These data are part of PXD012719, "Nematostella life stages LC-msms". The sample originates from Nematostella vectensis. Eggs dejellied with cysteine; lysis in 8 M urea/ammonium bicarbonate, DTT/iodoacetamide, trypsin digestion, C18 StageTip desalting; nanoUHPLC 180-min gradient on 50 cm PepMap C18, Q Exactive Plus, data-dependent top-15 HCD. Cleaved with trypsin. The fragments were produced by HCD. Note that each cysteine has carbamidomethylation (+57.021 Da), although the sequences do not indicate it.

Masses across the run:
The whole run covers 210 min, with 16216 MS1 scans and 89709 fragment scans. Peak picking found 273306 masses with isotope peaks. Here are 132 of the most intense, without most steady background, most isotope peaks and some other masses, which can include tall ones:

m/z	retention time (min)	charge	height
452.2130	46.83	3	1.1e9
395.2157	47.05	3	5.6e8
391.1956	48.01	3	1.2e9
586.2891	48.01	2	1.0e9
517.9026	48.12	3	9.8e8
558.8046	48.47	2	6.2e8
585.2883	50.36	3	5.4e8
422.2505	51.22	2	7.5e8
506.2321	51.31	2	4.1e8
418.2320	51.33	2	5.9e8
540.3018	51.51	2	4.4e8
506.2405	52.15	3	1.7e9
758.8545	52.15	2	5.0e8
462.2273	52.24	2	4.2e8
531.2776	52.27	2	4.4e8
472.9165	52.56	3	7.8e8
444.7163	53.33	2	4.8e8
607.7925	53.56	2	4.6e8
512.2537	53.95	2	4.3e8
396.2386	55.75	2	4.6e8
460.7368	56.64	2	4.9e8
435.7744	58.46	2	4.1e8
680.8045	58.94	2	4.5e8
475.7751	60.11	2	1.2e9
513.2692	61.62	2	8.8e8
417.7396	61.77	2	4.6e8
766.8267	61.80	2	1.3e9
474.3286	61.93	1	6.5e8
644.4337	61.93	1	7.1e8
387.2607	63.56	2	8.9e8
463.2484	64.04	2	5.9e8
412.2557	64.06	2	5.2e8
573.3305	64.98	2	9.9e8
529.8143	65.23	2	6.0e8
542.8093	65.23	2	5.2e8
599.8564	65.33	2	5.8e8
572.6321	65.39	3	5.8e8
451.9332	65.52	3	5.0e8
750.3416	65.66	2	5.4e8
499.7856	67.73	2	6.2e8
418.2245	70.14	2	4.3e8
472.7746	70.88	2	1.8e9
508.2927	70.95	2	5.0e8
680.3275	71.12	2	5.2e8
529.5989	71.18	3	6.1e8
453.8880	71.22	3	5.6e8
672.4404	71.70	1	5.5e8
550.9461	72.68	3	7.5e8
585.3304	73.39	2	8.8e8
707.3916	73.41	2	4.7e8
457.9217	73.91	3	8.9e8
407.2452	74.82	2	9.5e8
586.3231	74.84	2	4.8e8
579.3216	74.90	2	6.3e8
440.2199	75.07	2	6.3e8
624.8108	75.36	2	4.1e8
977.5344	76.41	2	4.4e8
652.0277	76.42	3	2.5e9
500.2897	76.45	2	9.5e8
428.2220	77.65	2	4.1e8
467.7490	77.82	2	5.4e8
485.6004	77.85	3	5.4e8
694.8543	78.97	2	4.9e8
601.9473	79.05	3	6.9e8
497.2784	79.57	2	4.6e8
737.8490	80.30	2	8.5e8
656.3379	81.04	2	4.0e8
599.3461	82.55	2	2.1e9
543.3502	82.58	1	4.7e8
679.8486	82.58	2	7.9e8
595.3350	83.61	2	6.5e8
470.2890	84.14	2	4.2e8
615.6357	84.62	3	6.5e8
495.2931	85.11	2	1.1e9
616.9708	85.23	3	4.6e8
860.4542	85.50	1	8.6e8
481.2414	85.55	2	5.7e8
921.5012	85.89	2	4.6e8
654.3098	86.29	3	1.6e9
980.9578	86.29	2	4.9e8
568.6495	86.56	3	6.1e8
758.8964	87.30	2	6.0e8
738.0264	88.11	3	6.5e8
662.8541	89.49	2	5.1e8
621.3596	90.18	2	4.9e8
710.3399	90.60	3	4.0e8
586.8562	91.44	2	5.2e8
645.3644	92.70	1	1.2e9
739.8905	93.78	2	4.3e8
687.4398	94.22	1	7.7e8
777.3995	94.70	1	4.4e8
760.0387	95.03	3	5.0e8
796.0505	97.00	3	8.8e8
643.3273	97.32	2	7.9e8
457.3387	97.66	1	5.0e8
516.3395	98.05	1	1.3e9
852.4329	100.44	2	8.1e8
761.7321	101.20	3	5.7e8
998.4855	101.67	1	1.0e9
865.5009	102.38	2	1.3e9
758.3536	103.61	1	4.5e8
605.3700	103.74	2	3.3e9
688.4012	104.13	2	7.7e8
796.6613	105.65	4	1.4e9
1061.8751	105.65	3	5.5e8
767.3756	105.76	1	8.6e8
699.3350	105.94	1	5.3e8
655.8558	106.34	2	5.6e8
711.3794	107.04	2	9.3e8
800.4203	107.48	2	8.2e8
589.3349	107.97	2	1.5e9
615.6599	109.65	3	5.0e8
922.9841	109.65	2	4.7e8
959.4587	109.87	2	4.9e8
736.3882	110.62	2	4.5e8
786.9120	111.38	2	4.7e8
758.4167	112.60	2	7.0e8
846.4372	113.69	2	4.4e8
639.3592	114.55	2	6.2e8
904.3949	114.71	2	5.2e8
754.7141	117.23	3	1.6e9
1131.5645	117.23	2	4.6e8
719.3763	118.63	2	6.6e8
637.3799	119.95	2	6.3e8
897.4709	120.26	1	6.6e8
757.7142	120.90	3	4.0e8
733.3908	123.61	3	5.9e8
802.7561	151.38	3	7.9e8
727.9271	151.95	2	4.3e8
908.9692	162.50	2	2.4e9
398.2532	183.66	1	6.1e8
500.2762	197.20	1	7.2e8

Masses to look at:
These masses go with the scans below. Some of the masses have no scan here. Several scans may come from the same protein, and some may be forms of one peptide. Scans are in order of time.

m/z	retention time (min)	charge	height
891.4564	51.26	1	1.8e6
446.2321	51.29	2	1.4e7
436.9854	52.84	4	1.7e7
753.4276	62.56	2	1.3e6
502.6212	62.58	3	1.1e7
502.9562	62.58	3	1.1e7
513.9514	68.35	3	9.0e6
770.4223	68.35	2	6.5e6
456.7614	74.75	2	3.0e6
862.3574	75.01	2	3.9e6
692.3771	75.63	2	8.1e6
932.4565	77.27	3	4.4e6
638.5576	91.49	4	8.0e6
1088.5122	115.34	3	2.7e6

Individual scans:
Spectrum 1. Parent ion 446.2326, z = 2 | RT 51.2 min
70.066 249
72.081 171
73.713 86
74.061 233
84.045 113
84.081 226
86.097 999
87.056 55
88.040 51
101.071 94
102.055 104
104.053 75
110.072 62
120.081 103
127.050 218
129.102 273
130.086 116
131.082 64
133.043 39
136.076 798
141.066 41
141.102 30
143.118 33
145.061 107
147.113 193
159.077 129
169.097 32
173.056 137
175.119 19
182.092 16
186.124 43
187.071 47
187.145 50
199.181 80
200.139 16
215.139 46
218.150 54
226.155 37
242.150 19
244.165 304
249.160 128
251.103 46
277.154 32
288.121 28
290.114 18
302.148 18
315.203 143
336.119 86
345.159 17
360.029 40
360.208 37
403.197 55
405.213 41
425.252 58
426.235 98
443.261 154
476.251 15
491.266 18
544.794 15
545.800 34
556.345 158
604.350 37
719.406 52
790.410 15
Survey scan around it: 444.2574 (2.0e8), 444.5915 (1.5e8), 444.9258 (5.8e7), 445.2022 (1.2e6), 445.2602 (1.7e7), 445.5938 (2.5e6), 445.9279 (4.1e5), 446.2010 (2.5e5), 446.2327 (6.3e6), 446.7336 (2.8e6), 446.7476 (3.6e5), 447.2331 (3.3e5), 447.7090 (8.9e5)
Fragment assignments: y1 +K at 147.113, y2 +P at 244.165, y3 +A at 315.203, y4 +Q at 443.261, y5 +I at 556.345, y6 +Y at 719.406, y6(2+) at 360.208, b2 +GD at 173.056, b3 +Y at 336.119, y1-H2O at 129.102, y1-NH3 at 130.086, y2-H2O at 226.155, y4-H2O at 425.252, y4-NH3 at 426.235, a2 at 145.061, internal-AP-CO at 141.102, internal-AP at 169.097, internal-IQ at 242.150, internal-YI-CO at 249.160, internal-YI at 277.154, internal-YIQ at 405.213, internal-YIQA at 476.251, imm(P) at 70.066, imm(Q-NH3) at 84.045, imm(K-NH3) at 84.081, imm(L/I) at 86.097, imm(D) at 88.040, imm(Q) at 101.071, imm(Y) at 136.076
Assignment: GDYIQAPK
Est. probability: 0.99
From: Uncharacterized protein (NEMVEDRAFT_v1g197490, A7RI76)

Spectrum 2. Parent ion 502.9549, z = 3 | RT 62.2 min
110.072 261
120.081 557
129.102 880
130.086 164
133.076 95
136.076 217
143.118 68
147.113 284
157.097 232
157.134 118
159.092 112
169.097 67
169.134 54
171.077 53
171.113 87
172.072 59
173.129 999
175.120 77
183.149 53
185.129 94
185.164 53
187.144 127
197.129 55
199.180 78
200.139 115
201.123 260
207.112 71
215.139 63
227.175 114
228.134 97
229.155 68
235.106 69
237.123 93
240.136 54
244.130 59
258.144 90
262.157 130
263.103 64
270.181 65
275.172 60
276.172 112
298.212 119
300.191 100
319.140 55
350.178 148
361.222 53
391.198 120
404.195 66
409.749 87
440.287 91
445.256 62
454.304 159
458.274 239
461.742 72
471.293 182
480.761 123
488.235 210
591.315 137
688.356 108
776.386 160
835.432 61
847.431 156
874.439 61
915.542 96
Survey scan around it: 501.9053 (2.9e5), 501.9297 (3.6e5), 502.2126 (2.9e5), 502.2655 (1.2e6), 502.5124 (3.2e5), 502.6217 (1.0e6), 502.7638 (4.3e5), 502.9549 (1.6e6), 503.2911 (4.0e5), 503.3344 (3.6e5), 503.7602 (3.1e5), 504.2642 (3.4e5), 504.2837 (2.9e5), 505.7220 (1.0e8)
Fragment assignments: y1 +K at 147.113, y2 +Q at 275.172, y4 +PV at 471.293, y6(2+) +HL at 361.222, y7(2+) +P at 409.749, y8 +P at 915.542, y8(2+) at 458.274, b2 +SI at 201.123, b5 +FKD at 591.315, b8(2+) +PPH at 461.742, y1-H2O at 129.102, y1-NH3 at 130.086, y2-NH3 at 258.144, a2 at 173.129, internal-PV-CO at 169.134, internal-PV at 197.129, internal-VQ-CO at 200.139, internal-VQ at 228.134, internal-KD at 244.130, internal-FK at 276.172, internal-FKD at 391.198, internal-PPHL at 445.256, imm(H) at 110.072, imm(F) at 120.081
Assignment: SIFKDPPHLPVQK selected as M+1
Est. probability: 0.99
From: Uncharacterized protein (NEMVEDRAFT_v1g197490, A7RI76)

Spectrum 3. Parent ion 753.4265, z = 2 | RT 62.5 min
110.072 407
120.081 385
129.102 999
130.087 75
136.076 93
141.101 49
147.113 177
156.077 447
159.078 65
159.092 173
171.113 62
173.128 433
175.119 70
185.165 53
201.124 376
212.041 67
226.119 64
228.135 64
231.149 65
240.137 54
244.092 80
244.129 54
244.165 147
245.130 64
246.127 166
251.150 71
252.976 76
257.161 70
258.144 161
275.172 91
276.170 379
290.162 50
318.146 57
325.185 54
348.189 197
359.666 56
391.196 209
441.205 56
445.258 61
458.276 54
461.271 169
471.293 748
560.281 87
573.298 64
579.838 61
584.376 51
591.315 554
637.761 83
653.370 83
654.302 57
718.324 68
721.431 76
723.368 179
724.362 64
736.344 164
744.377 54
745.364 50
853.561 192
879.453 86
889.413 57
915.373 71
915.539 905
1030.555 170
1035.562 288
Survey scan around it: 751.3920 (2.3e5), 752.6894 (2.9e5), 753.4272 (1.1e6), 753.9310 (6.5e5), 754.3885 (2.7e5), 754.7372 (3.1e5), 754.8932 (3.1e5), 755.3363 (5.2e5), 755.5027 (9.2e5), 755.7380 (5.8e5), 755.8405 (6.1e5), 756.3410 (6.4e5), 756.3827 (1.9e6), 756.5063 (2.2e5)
Fragment assignments: y1 +K at 147.113, y2 +Q at 275.172, y4 +PV at 471.293, y5 +L at 584.376, y6 +H at 721.431, y8 +PP at 915.539, y8(2+) at 458.276, y9 +D at 1030.555, y10(2+) +K at 579.838, y11(2+) +F at 653.370, b2 +SI at 201.124, b3 +F at 348.189, b5 +KD at 591.315, b9 at 1035.562, y1-H2O at 129.102, y1-NH3 at 130.087, y2-H2O at 257.161, y2-NH3 at 258.144, b5-H2O at 573.298, a2 at 173.128, internal-VQ at 228.135, internal-KD at 244.129, internal-HL at 251.150, internal-FK at 276.170, internal-PVQ at 325.185, internal-FKD at 391.196, internal-PPHL at 445.258, imm(H) at 110.072, imm(F) at 120.081
Assignment: SIFKDPPHLPVQK
Est. probability: 0.99
From: Uncharacterized protein (NEMVEDRAFT_v1g197490, A7RI76)

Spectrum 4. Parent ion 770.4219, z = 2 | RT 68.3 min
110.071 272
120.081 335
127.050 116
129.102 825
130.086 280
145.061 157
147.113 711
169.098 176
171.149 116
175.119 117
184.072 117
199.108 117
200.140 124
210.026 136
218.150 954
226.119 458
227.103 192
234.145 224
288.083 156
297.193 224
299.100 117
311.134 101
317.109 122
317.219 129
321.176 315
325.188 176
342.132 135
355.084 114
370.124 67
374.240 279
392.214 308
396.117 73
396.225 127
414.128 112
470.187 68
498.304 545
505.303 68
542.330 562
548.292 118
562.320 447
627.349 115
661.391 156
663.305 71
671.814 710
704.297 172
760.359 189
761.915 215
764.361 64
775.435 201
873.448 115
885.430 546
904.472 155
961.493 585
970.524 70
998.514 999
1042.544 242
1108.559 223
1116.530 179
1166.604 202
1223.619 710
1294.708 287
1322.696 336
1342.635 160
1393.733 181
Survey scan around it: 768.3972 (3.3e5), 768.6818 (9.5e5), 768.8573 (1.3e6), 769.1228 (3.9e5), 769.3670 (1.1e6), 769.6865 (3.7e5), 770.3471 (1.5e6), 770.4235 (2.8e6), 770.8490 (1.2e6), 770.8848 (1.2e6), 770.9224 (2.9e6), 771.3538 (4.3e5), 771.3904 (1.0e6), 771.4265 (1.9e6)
Fragment assignments: y1 +K at 147.113, y2 +A at 218.150, y3 +V at 317.219, y4 +G at 374.240, y6 +PA at 542.330, y10 at 1042.544, b4 at 498.304, b5 +E at 627.349, b7 +EE at 885.430, b8 +L at 998.514, b9(2+) +P at 548.292, b10 +A at 1166.604, b11 +G at 1223.619, b12 +V at 1322.696, b13 +A at 1393.733, y1-H2O at 129.102, y1-NH3 at 130.086, y2-H2O at 200.140, a8 at 970.524, a12 at 1294.708, precursor-NH3(2+) at 761.915, internal-PA at 169.098, internal-PAG at 226.119, internal-PAGV at 325.188, internal-PAGVA at 396.225
Assignment: RLIDEEELPAGVAK
Est. probability: 0.99
From: Uncharacterized protein (NEMVEDRAFT_v1g197490, A7RI76)
Further peaks fit a co-eluting peptide: GSGDDFGENVGLASSK [z=2] - b2 at 145.061, y2 at 234.145, b4 at 317.109, y3 at 321.176, y4 at 392.214, y6 at 562.320, y7 at 661.391, y8 at 775.435, y9 at 904.472, y10 at 961.493, y11 at 1108.559

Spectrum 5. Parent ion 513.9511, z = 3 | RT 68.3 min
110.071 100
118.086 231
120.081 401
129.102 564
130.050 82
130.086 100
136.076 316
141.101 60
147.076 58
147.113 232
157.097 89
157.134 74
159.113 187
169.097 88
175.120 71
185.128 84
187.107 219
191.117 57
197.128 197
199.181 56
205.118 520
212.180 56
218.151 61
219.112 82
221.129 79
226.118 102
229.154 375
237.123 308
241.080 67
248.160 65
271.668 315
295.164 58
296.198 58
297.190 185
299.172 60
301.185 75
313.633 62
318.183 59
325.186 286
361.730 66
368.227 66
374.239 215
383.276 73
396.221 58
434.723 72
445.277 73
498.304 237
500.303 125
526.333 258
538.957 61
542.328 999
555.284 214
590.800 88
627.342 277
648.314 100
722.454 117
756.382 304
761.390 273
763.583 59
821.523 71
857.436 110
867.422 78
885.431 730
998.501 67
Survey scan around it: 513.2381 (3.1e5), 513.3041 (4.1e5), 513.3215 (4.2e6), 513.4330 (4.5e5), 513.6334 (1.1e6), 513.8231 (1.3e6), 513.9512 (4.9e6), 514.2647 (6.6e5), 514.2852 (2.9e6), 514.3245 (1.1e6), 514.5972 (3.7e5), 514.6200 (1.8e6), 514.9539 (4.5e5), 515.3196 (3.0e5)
The same neutral mass as scan 4, at another charge and at about the same time. Shared peaks include scan 4's b4, b5, b7, y1, y2, y4 and y6.
Fragment assignments: y1 +K at 147.113, y2 +A at 218.151, y3(2+) +V at 159.113, y4 +G at 374.239, y5 +A at 445.277, y6 +P at 542.328, y6(2+) at 271.668, b3 +RLI at 383.276, b4 +D at 498.304, b5 +E at 627.342, b6 +E at 756.382, b7 +E at 885.431, y1-H2O at 129.102, y1-NH3 at 130.086, b7-H2O at 867.422, a7 at 857.436, internal-PAG at 226.118, internal-AGVA at 299.172, internal-PAGV at 325.186, internal-PAGVA at 396.221
Assignment: RLIDEEELPAGVAK
Est. probability: 0.99
From: Uncharacterized protein (NEMVEDRAFT_v1g197490, A7RI76)

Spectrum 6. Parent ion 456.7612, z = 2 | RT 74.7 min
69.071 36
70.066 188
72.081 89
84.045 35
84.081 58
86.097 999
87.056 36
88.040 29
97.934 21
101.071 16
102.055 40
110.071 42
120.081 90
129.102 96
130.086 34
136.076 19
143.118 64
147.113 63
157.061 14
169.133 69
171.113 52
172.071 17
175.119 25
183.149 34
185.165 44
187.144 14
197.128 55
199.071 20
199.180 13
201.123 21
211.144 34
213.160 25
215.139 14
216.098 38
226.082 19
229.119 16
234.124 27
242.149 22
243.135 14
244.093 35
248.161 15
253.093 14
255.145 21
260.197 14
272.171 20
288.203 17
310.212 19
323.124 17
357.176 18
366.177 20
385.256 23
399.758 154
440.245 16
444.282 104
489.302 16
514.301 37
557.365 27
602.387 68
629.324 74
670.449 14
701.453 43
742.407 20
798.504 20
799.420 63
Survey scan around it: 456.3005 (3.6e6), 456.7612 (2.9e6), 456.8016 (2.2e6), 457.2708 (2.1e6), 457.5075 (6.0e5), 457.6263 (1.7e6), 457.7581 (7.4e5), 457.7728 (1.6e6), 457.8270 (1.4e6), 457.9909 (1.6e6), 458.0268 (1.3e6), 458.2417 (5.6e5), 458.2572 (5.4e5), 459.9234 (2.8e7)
Fragment assignments: y1 +R at 175.119, y2 +P at 272.171, y3 +L at 385.256, y4 +E at 514.301, y5 +D at 629.324, y6 +I at 742.407, y7 +G at 799.420, b2 +IG at 171.113, y2-NH3 at 255.145, a2 at 143.118, internal-LP-CO at 183.149, internal-ID-CO at 201.123, internal-LP at 211.144, internal-EL-CO at 215.139, internal-ID at 229.119, internal-EL at 243.135, imm(P) at 70.066, imm(E-H2O) at 84.045, imm(L/I) at 86.097, imm(D) at 88.040, imm(E) at 102.055
Assignment: IGIDELPR
Est. probability: 0.99
From: Uncharacterized protein (NEMVEDRAFT_v1g197490, A7RI76)

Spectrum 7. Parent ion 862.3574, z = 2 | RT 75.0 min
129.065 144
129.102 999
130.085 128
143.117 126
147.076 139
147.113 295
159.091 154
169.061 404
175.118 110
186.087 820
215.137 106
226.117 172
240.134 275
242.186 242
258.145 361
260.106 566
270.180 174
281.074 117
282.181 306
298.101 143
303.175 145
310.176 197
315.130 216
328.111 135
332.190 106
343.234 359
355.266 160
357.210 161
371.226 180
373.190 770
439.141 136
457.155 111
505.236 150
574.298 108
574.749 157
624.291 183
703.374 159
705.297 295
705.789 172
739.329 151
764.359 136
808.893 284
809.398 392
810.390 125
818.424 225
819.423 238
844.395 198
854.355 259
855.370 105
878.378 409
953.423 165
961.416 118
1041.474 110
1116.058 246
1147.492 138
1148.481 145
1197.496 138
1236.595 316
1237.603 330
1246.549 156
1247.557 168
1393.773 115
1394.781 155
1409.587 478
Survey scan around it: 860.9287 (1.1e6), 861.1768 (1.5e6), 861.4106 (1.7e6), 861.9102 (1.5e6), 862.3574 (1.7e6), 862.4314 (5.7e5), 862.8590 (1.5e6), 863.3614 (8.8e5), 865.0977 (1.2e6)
Fragment assignments: y1 +K at 147.113, y2 +Y at 310.176, y9 at 1197.496, y11 +PD at 1409.587, y11(2+) at 705.297, b2 +GQ at 186.087, b3 +E at 315.130, y1-H2O at 129.102, y1-NH3 at 130.085, b2-NH3 at 169.061, b3-NH3 at 298.101, internal-EPDD at 457.155, imm(W) at 159.091
Assignment: GQEPDDEVDNWEYK
Est. probability: 0.99
From: Uncharacterized protein (NEMVEDRAFT_v1g197490, A7RI76)

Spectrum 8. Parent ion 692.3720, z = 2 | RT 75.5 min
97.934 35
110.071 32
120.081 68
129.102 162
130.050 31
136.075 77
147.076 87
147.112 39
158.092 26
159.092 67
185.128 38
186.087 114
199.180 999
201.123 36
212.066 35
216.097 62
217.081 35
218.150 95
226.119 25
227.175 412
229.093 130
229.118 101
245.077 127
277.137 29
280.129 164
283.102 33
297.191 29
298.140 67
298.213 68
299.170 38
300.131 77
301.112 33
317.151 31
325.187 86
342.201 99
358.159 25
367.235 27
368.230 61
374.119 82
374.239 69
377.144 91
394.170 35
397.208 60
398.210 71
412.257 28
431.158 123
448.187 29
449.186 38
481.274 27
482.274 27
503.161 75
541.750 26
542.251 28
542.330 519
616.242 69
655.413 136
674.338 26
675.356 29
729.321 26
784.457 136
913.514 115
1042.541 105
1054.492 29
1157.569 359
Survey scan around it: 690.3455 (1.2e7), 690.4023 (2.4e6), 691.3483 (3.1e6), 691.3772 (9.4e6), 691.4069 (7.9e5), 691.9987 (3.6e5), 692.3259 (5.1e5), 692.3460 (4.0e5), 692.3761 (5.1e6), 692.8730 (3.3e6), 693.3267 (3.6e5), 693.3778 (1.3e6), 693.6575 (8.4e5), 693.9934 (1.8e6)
Against scan 4, the neutral mass is about 156.10 Da lighter. Shared peaks include that scan's y1, y2, y4, y6 and y10. Moved by the same mass: scan 4's b4 to 342.201 (b3 here).
Fragment assignments: y1 +K at 147.112, y2 +A at 218.150, y4 +GV at 374.239, y6 +PA at 542.330, y7 +L at 655.413, y8 +E at 784.457, y10 +EE at 1042.541, y11 +D at 1157.569, b2 +LI at 227.175, b3 +D at 342.201, y1-H2O at 129.102, y2-NH3 at 201.123, a2 at 199.180, internal-DE-CO at 217.081, internal-PAG at 226.119, internal-ID at 229.118, internal-DE at 245.077, internal-AGVA at 299.170, internal-PAGV at 325.187, internal-IDE at 358.159, internal-DEE at 374.119, internal-DEEE at 503.161
Assignment: LIDEEELPAGVAK
Est. probability: 0.99
From: Uncharacterized protein (NEMVEDRAFT_v1g197490, A7RI76)

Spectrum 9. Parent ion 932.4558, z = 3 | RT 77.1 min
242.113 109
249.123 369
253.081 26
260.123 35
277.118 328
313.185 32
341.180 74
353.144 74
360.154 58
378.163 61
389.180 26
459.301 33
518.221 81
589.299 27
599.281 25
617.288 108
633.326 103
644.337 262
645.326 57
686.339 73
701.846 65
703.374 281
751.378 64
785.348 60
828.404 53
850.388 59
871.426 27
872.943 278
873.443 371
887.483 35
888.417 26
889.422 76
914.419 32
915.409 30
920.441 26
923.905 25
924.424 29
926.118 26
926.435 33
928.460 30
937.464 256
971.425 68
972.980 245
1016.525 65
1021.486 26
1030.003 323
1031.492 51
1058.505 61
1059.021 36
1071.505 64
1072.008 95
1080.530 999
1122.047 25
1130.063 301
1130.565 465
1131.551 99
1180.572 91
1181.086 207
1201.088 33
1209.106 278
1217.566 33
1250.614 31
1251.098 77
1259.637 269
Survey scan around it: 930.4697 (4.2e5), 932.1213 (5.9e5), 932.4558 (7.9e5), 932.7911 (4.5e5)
Fragment assignments: y7 at 703.374, y9 +AL at 887.483, y10 +E at 1016.525, y11 +D at 1131.551, y12(2+) +R at 644.337, y13(2+) +D at 701.846, y14(2+) +V at 751.378, y17(2+) +GSV at 872.943, y18(2+) +E at 937.464, y19(2+) +A at 972.980, y20(2+) +N at 1030.003, y21(2+) +T at 1080.530, y22(2+) +V at 1130.063, y23(2+) +T at 1180.572, y24(2+) +G at 1209.106, y25(2+) +T at 1259.637, b2 +FE at 277.118, b3 +T at 378.163, b8 at 850.388, y6-NH3 at 589.299, y7-NH3 at 686.339, y18-H2O(2+) at 928.460, y20-NH3(2+) at 1021.486, y21-H2O(2+) at 1071.505, y21-NH3(2+) at 1072.008, y25-H2O(2+) at 1250.614, y25-NH3(2+) at 1251.098, b3-H2O at 360.154, b5-H2O at 518.221, b6-H2O at 617.288, a2 at 249.123, precursor-H2O(3+) at 926.118, precursor-NH3(3+) at 926.435, internal-TGT-H2O at 242.113, internal-TGT at 260.123, y17(2+) iso1 at 873.443, y22(2+) iso1 at 1130.565
Assignment: FETGTVTNAEGSVVDRDEALPTTGTAR selected as M+1
Est. probability: 0.99
From: Uncharacterized protein (NEMVEDRAFT_v1g197490, A7RI76)

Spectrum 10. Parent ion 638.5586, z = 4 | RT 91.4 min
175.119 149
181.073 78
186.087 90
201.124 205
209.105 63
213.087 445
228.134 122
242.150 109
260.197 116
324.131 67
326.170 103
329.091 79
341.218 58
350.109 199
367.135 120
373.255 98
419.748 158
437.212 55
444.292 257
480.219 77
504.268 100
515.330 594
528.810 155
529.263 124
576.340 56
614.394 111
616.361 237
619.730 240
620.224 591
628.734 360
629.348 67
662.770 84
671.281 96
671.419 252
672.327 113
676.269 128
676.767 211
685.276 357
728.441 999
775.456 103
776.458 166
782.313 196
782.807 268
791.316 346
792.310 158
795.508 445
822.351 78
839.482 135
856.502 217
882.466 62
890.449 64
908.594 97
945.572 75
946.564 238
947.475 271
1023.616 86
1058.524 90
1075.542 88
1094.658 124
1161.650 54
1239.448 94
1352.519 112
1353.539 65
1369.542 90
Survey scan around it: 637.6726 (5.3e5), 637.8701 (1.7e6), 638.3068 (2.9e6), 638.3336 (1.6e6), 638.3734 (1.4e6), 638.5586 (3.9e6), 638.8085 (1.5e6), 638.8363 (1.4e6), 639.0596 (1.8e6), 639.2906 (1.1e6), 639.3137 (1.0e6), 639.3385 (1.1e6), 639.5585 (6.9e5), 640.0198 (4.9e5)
Fragment assignments: y1 +R at 175.119, y3 +VV at 373.255, y4 +A at 444.292, y5 +A at 515.330, y6 +V at 614.394, y7 +G at 671.419, y8 +G at 728.441, y9 +Q at 856.502, b10(2+) at 628.734, b11 +L at 1369.542, b11(2+) at 685.276, b13(2+) +PD at 791.316, b10-H2O(2+) at 619.730, b10-NH3(2+) at 620.224, b11-NH3 at 1352.519, b11-H2O(2+) at 676.269, b11-NH3(2+) at 676.767, b13-H2O(2+) at 782.313, b13-NH3(2+) at 782.807, internal-QG at 186.087, internal-PD at 213.087, internal-GVA at 228.134, internal-IQ at 242.150, internal-DLP at 326.170, internal-VAAV at 341.218
Assignment: QEFTHHMDDDLPDIQGGVAAVVR selected as M+1
Est. probability: 0.99
From: Uncharacterized protein (NEMVEDRAFT_v1g197490, A7RI76)

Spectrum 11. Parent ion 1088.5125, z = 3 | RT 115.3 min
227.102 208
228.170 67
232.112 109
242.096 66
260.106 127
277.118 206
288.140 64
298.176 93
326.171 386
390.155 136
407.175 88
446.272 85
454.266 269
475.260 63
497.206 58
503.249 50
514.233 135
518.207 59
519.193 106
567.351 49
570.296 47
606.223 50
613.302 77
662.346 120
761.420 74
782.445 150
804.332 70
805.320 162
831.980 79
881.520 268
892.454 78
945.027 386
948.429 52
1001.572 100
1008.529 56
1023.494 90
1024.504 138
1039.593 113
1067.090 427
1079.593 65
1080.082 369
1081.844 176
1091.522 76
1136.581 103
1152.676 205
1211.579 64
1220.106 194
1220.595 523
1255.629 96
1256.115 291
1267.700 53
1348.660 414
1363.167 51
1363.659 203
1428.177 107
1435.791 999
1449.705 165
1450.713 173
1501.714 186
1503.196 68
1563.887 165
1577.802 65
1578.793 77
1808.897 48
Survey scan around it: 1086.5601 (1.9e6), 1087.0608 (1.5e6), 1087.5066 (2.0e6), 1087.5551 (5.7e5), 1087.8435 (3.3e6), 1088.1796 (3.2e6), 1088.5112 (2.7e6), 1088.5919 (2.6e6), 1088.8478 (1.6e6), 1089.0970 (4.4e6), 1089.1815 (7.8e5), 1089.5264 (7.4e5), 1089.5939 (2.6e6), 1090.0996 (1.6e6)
Fragment assignments: y4 at 446.272, y6 +SE at 662.346, y7 +V at 761.420, y8 +M at 892.454, y9 +M at 1023.494, y10 +L at 1136.581, y12 +PD at 1348.660, y13 +T at 1449.705, y14 +K at 1577.802, b2 +QM at 260.106, b3 +F at 407.175, y9-H2O(2+) at 503.249, b2-H2O at 242.096, b4-H2O at 518.207, b4-NH3 at 519.193, b5-NH3 at 606.223, b7-H2O at 804.332, b7-NH3 at 805.320, a2 at 232.112, internal-PDL at 326.171, y9 iso1 at 1024.504, y13 iso1 at 1450.713, y14 iso1 at 1578.793
Assignment: QMFESQAP(ox)YEVETEKTPDLMMVSEGLTR selected as M+1
Est. probability: 0.90
From: Uncharacterized protein (NEMVEDRAFT_v1g197490, A7RI76)

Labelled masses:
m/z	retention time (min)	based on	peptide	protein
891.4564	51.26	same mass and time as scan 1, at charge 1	GDYIQAPK	Uncharacterized protein (A7RI76)
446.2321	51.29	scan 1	GDYIQAPK	Uncharacterized protein (A7RI76)
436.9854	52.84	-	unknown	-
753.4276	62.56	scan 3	SIFKDPPHLPVQK	Uncharacterized protein (A7RI76)
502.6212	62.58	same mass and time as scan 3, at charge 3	SIFKDPPHLPVQK	Uncharacterized protein (A7RI76)
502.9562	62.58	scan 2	SIFKDPPHLPVQK selected as M+1	Uncharacterized protein (A7RI76)
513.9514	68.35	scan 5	RLIDEEELPAGVAK	Uncharacterized protein (A7RI76)
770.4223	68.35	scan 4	RLIDEEELPAGVAK	Uncharacterized protein (A7RI76)
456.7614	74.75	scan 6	IGIDELPR	Uncharacterized protein (A7RI76)
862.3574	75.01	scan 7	GQEPDDEVDNWEYK	Uncharacterized protein (A7RI76)
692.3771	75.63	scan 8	LIDEEELPAGVAK	Uncharacterized protein (A7RI76)
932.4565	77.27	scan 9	FETGTVTNAEGSVVDRDEALPTTGTAR selected as M+1	Uncharacterized protein (A7RI76)
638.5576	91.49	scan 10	QEFTHHMDDDLPDIQGGVAAVVR selected as M+1	Uncharacterized protein (A7RI76)
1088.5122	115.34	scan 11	QMFESQAP(ox)YEVETEKTPDLMMVSEGLTR selected as M+1	Uncharacterized protein (A7RI76)

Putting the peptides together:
- Scans 1, 2, 3, 4, 5, 6, 7, 8, 9, 10 and 11: 9 peptides of Uncharacterized protein (NEMVEDRAFT_v1g197490, A7RI76). These scans cover residues 47-54, 63-90, 135-157, 321-333, 354-380, 413-426, 491-504 and 513-520 of its 937 residues.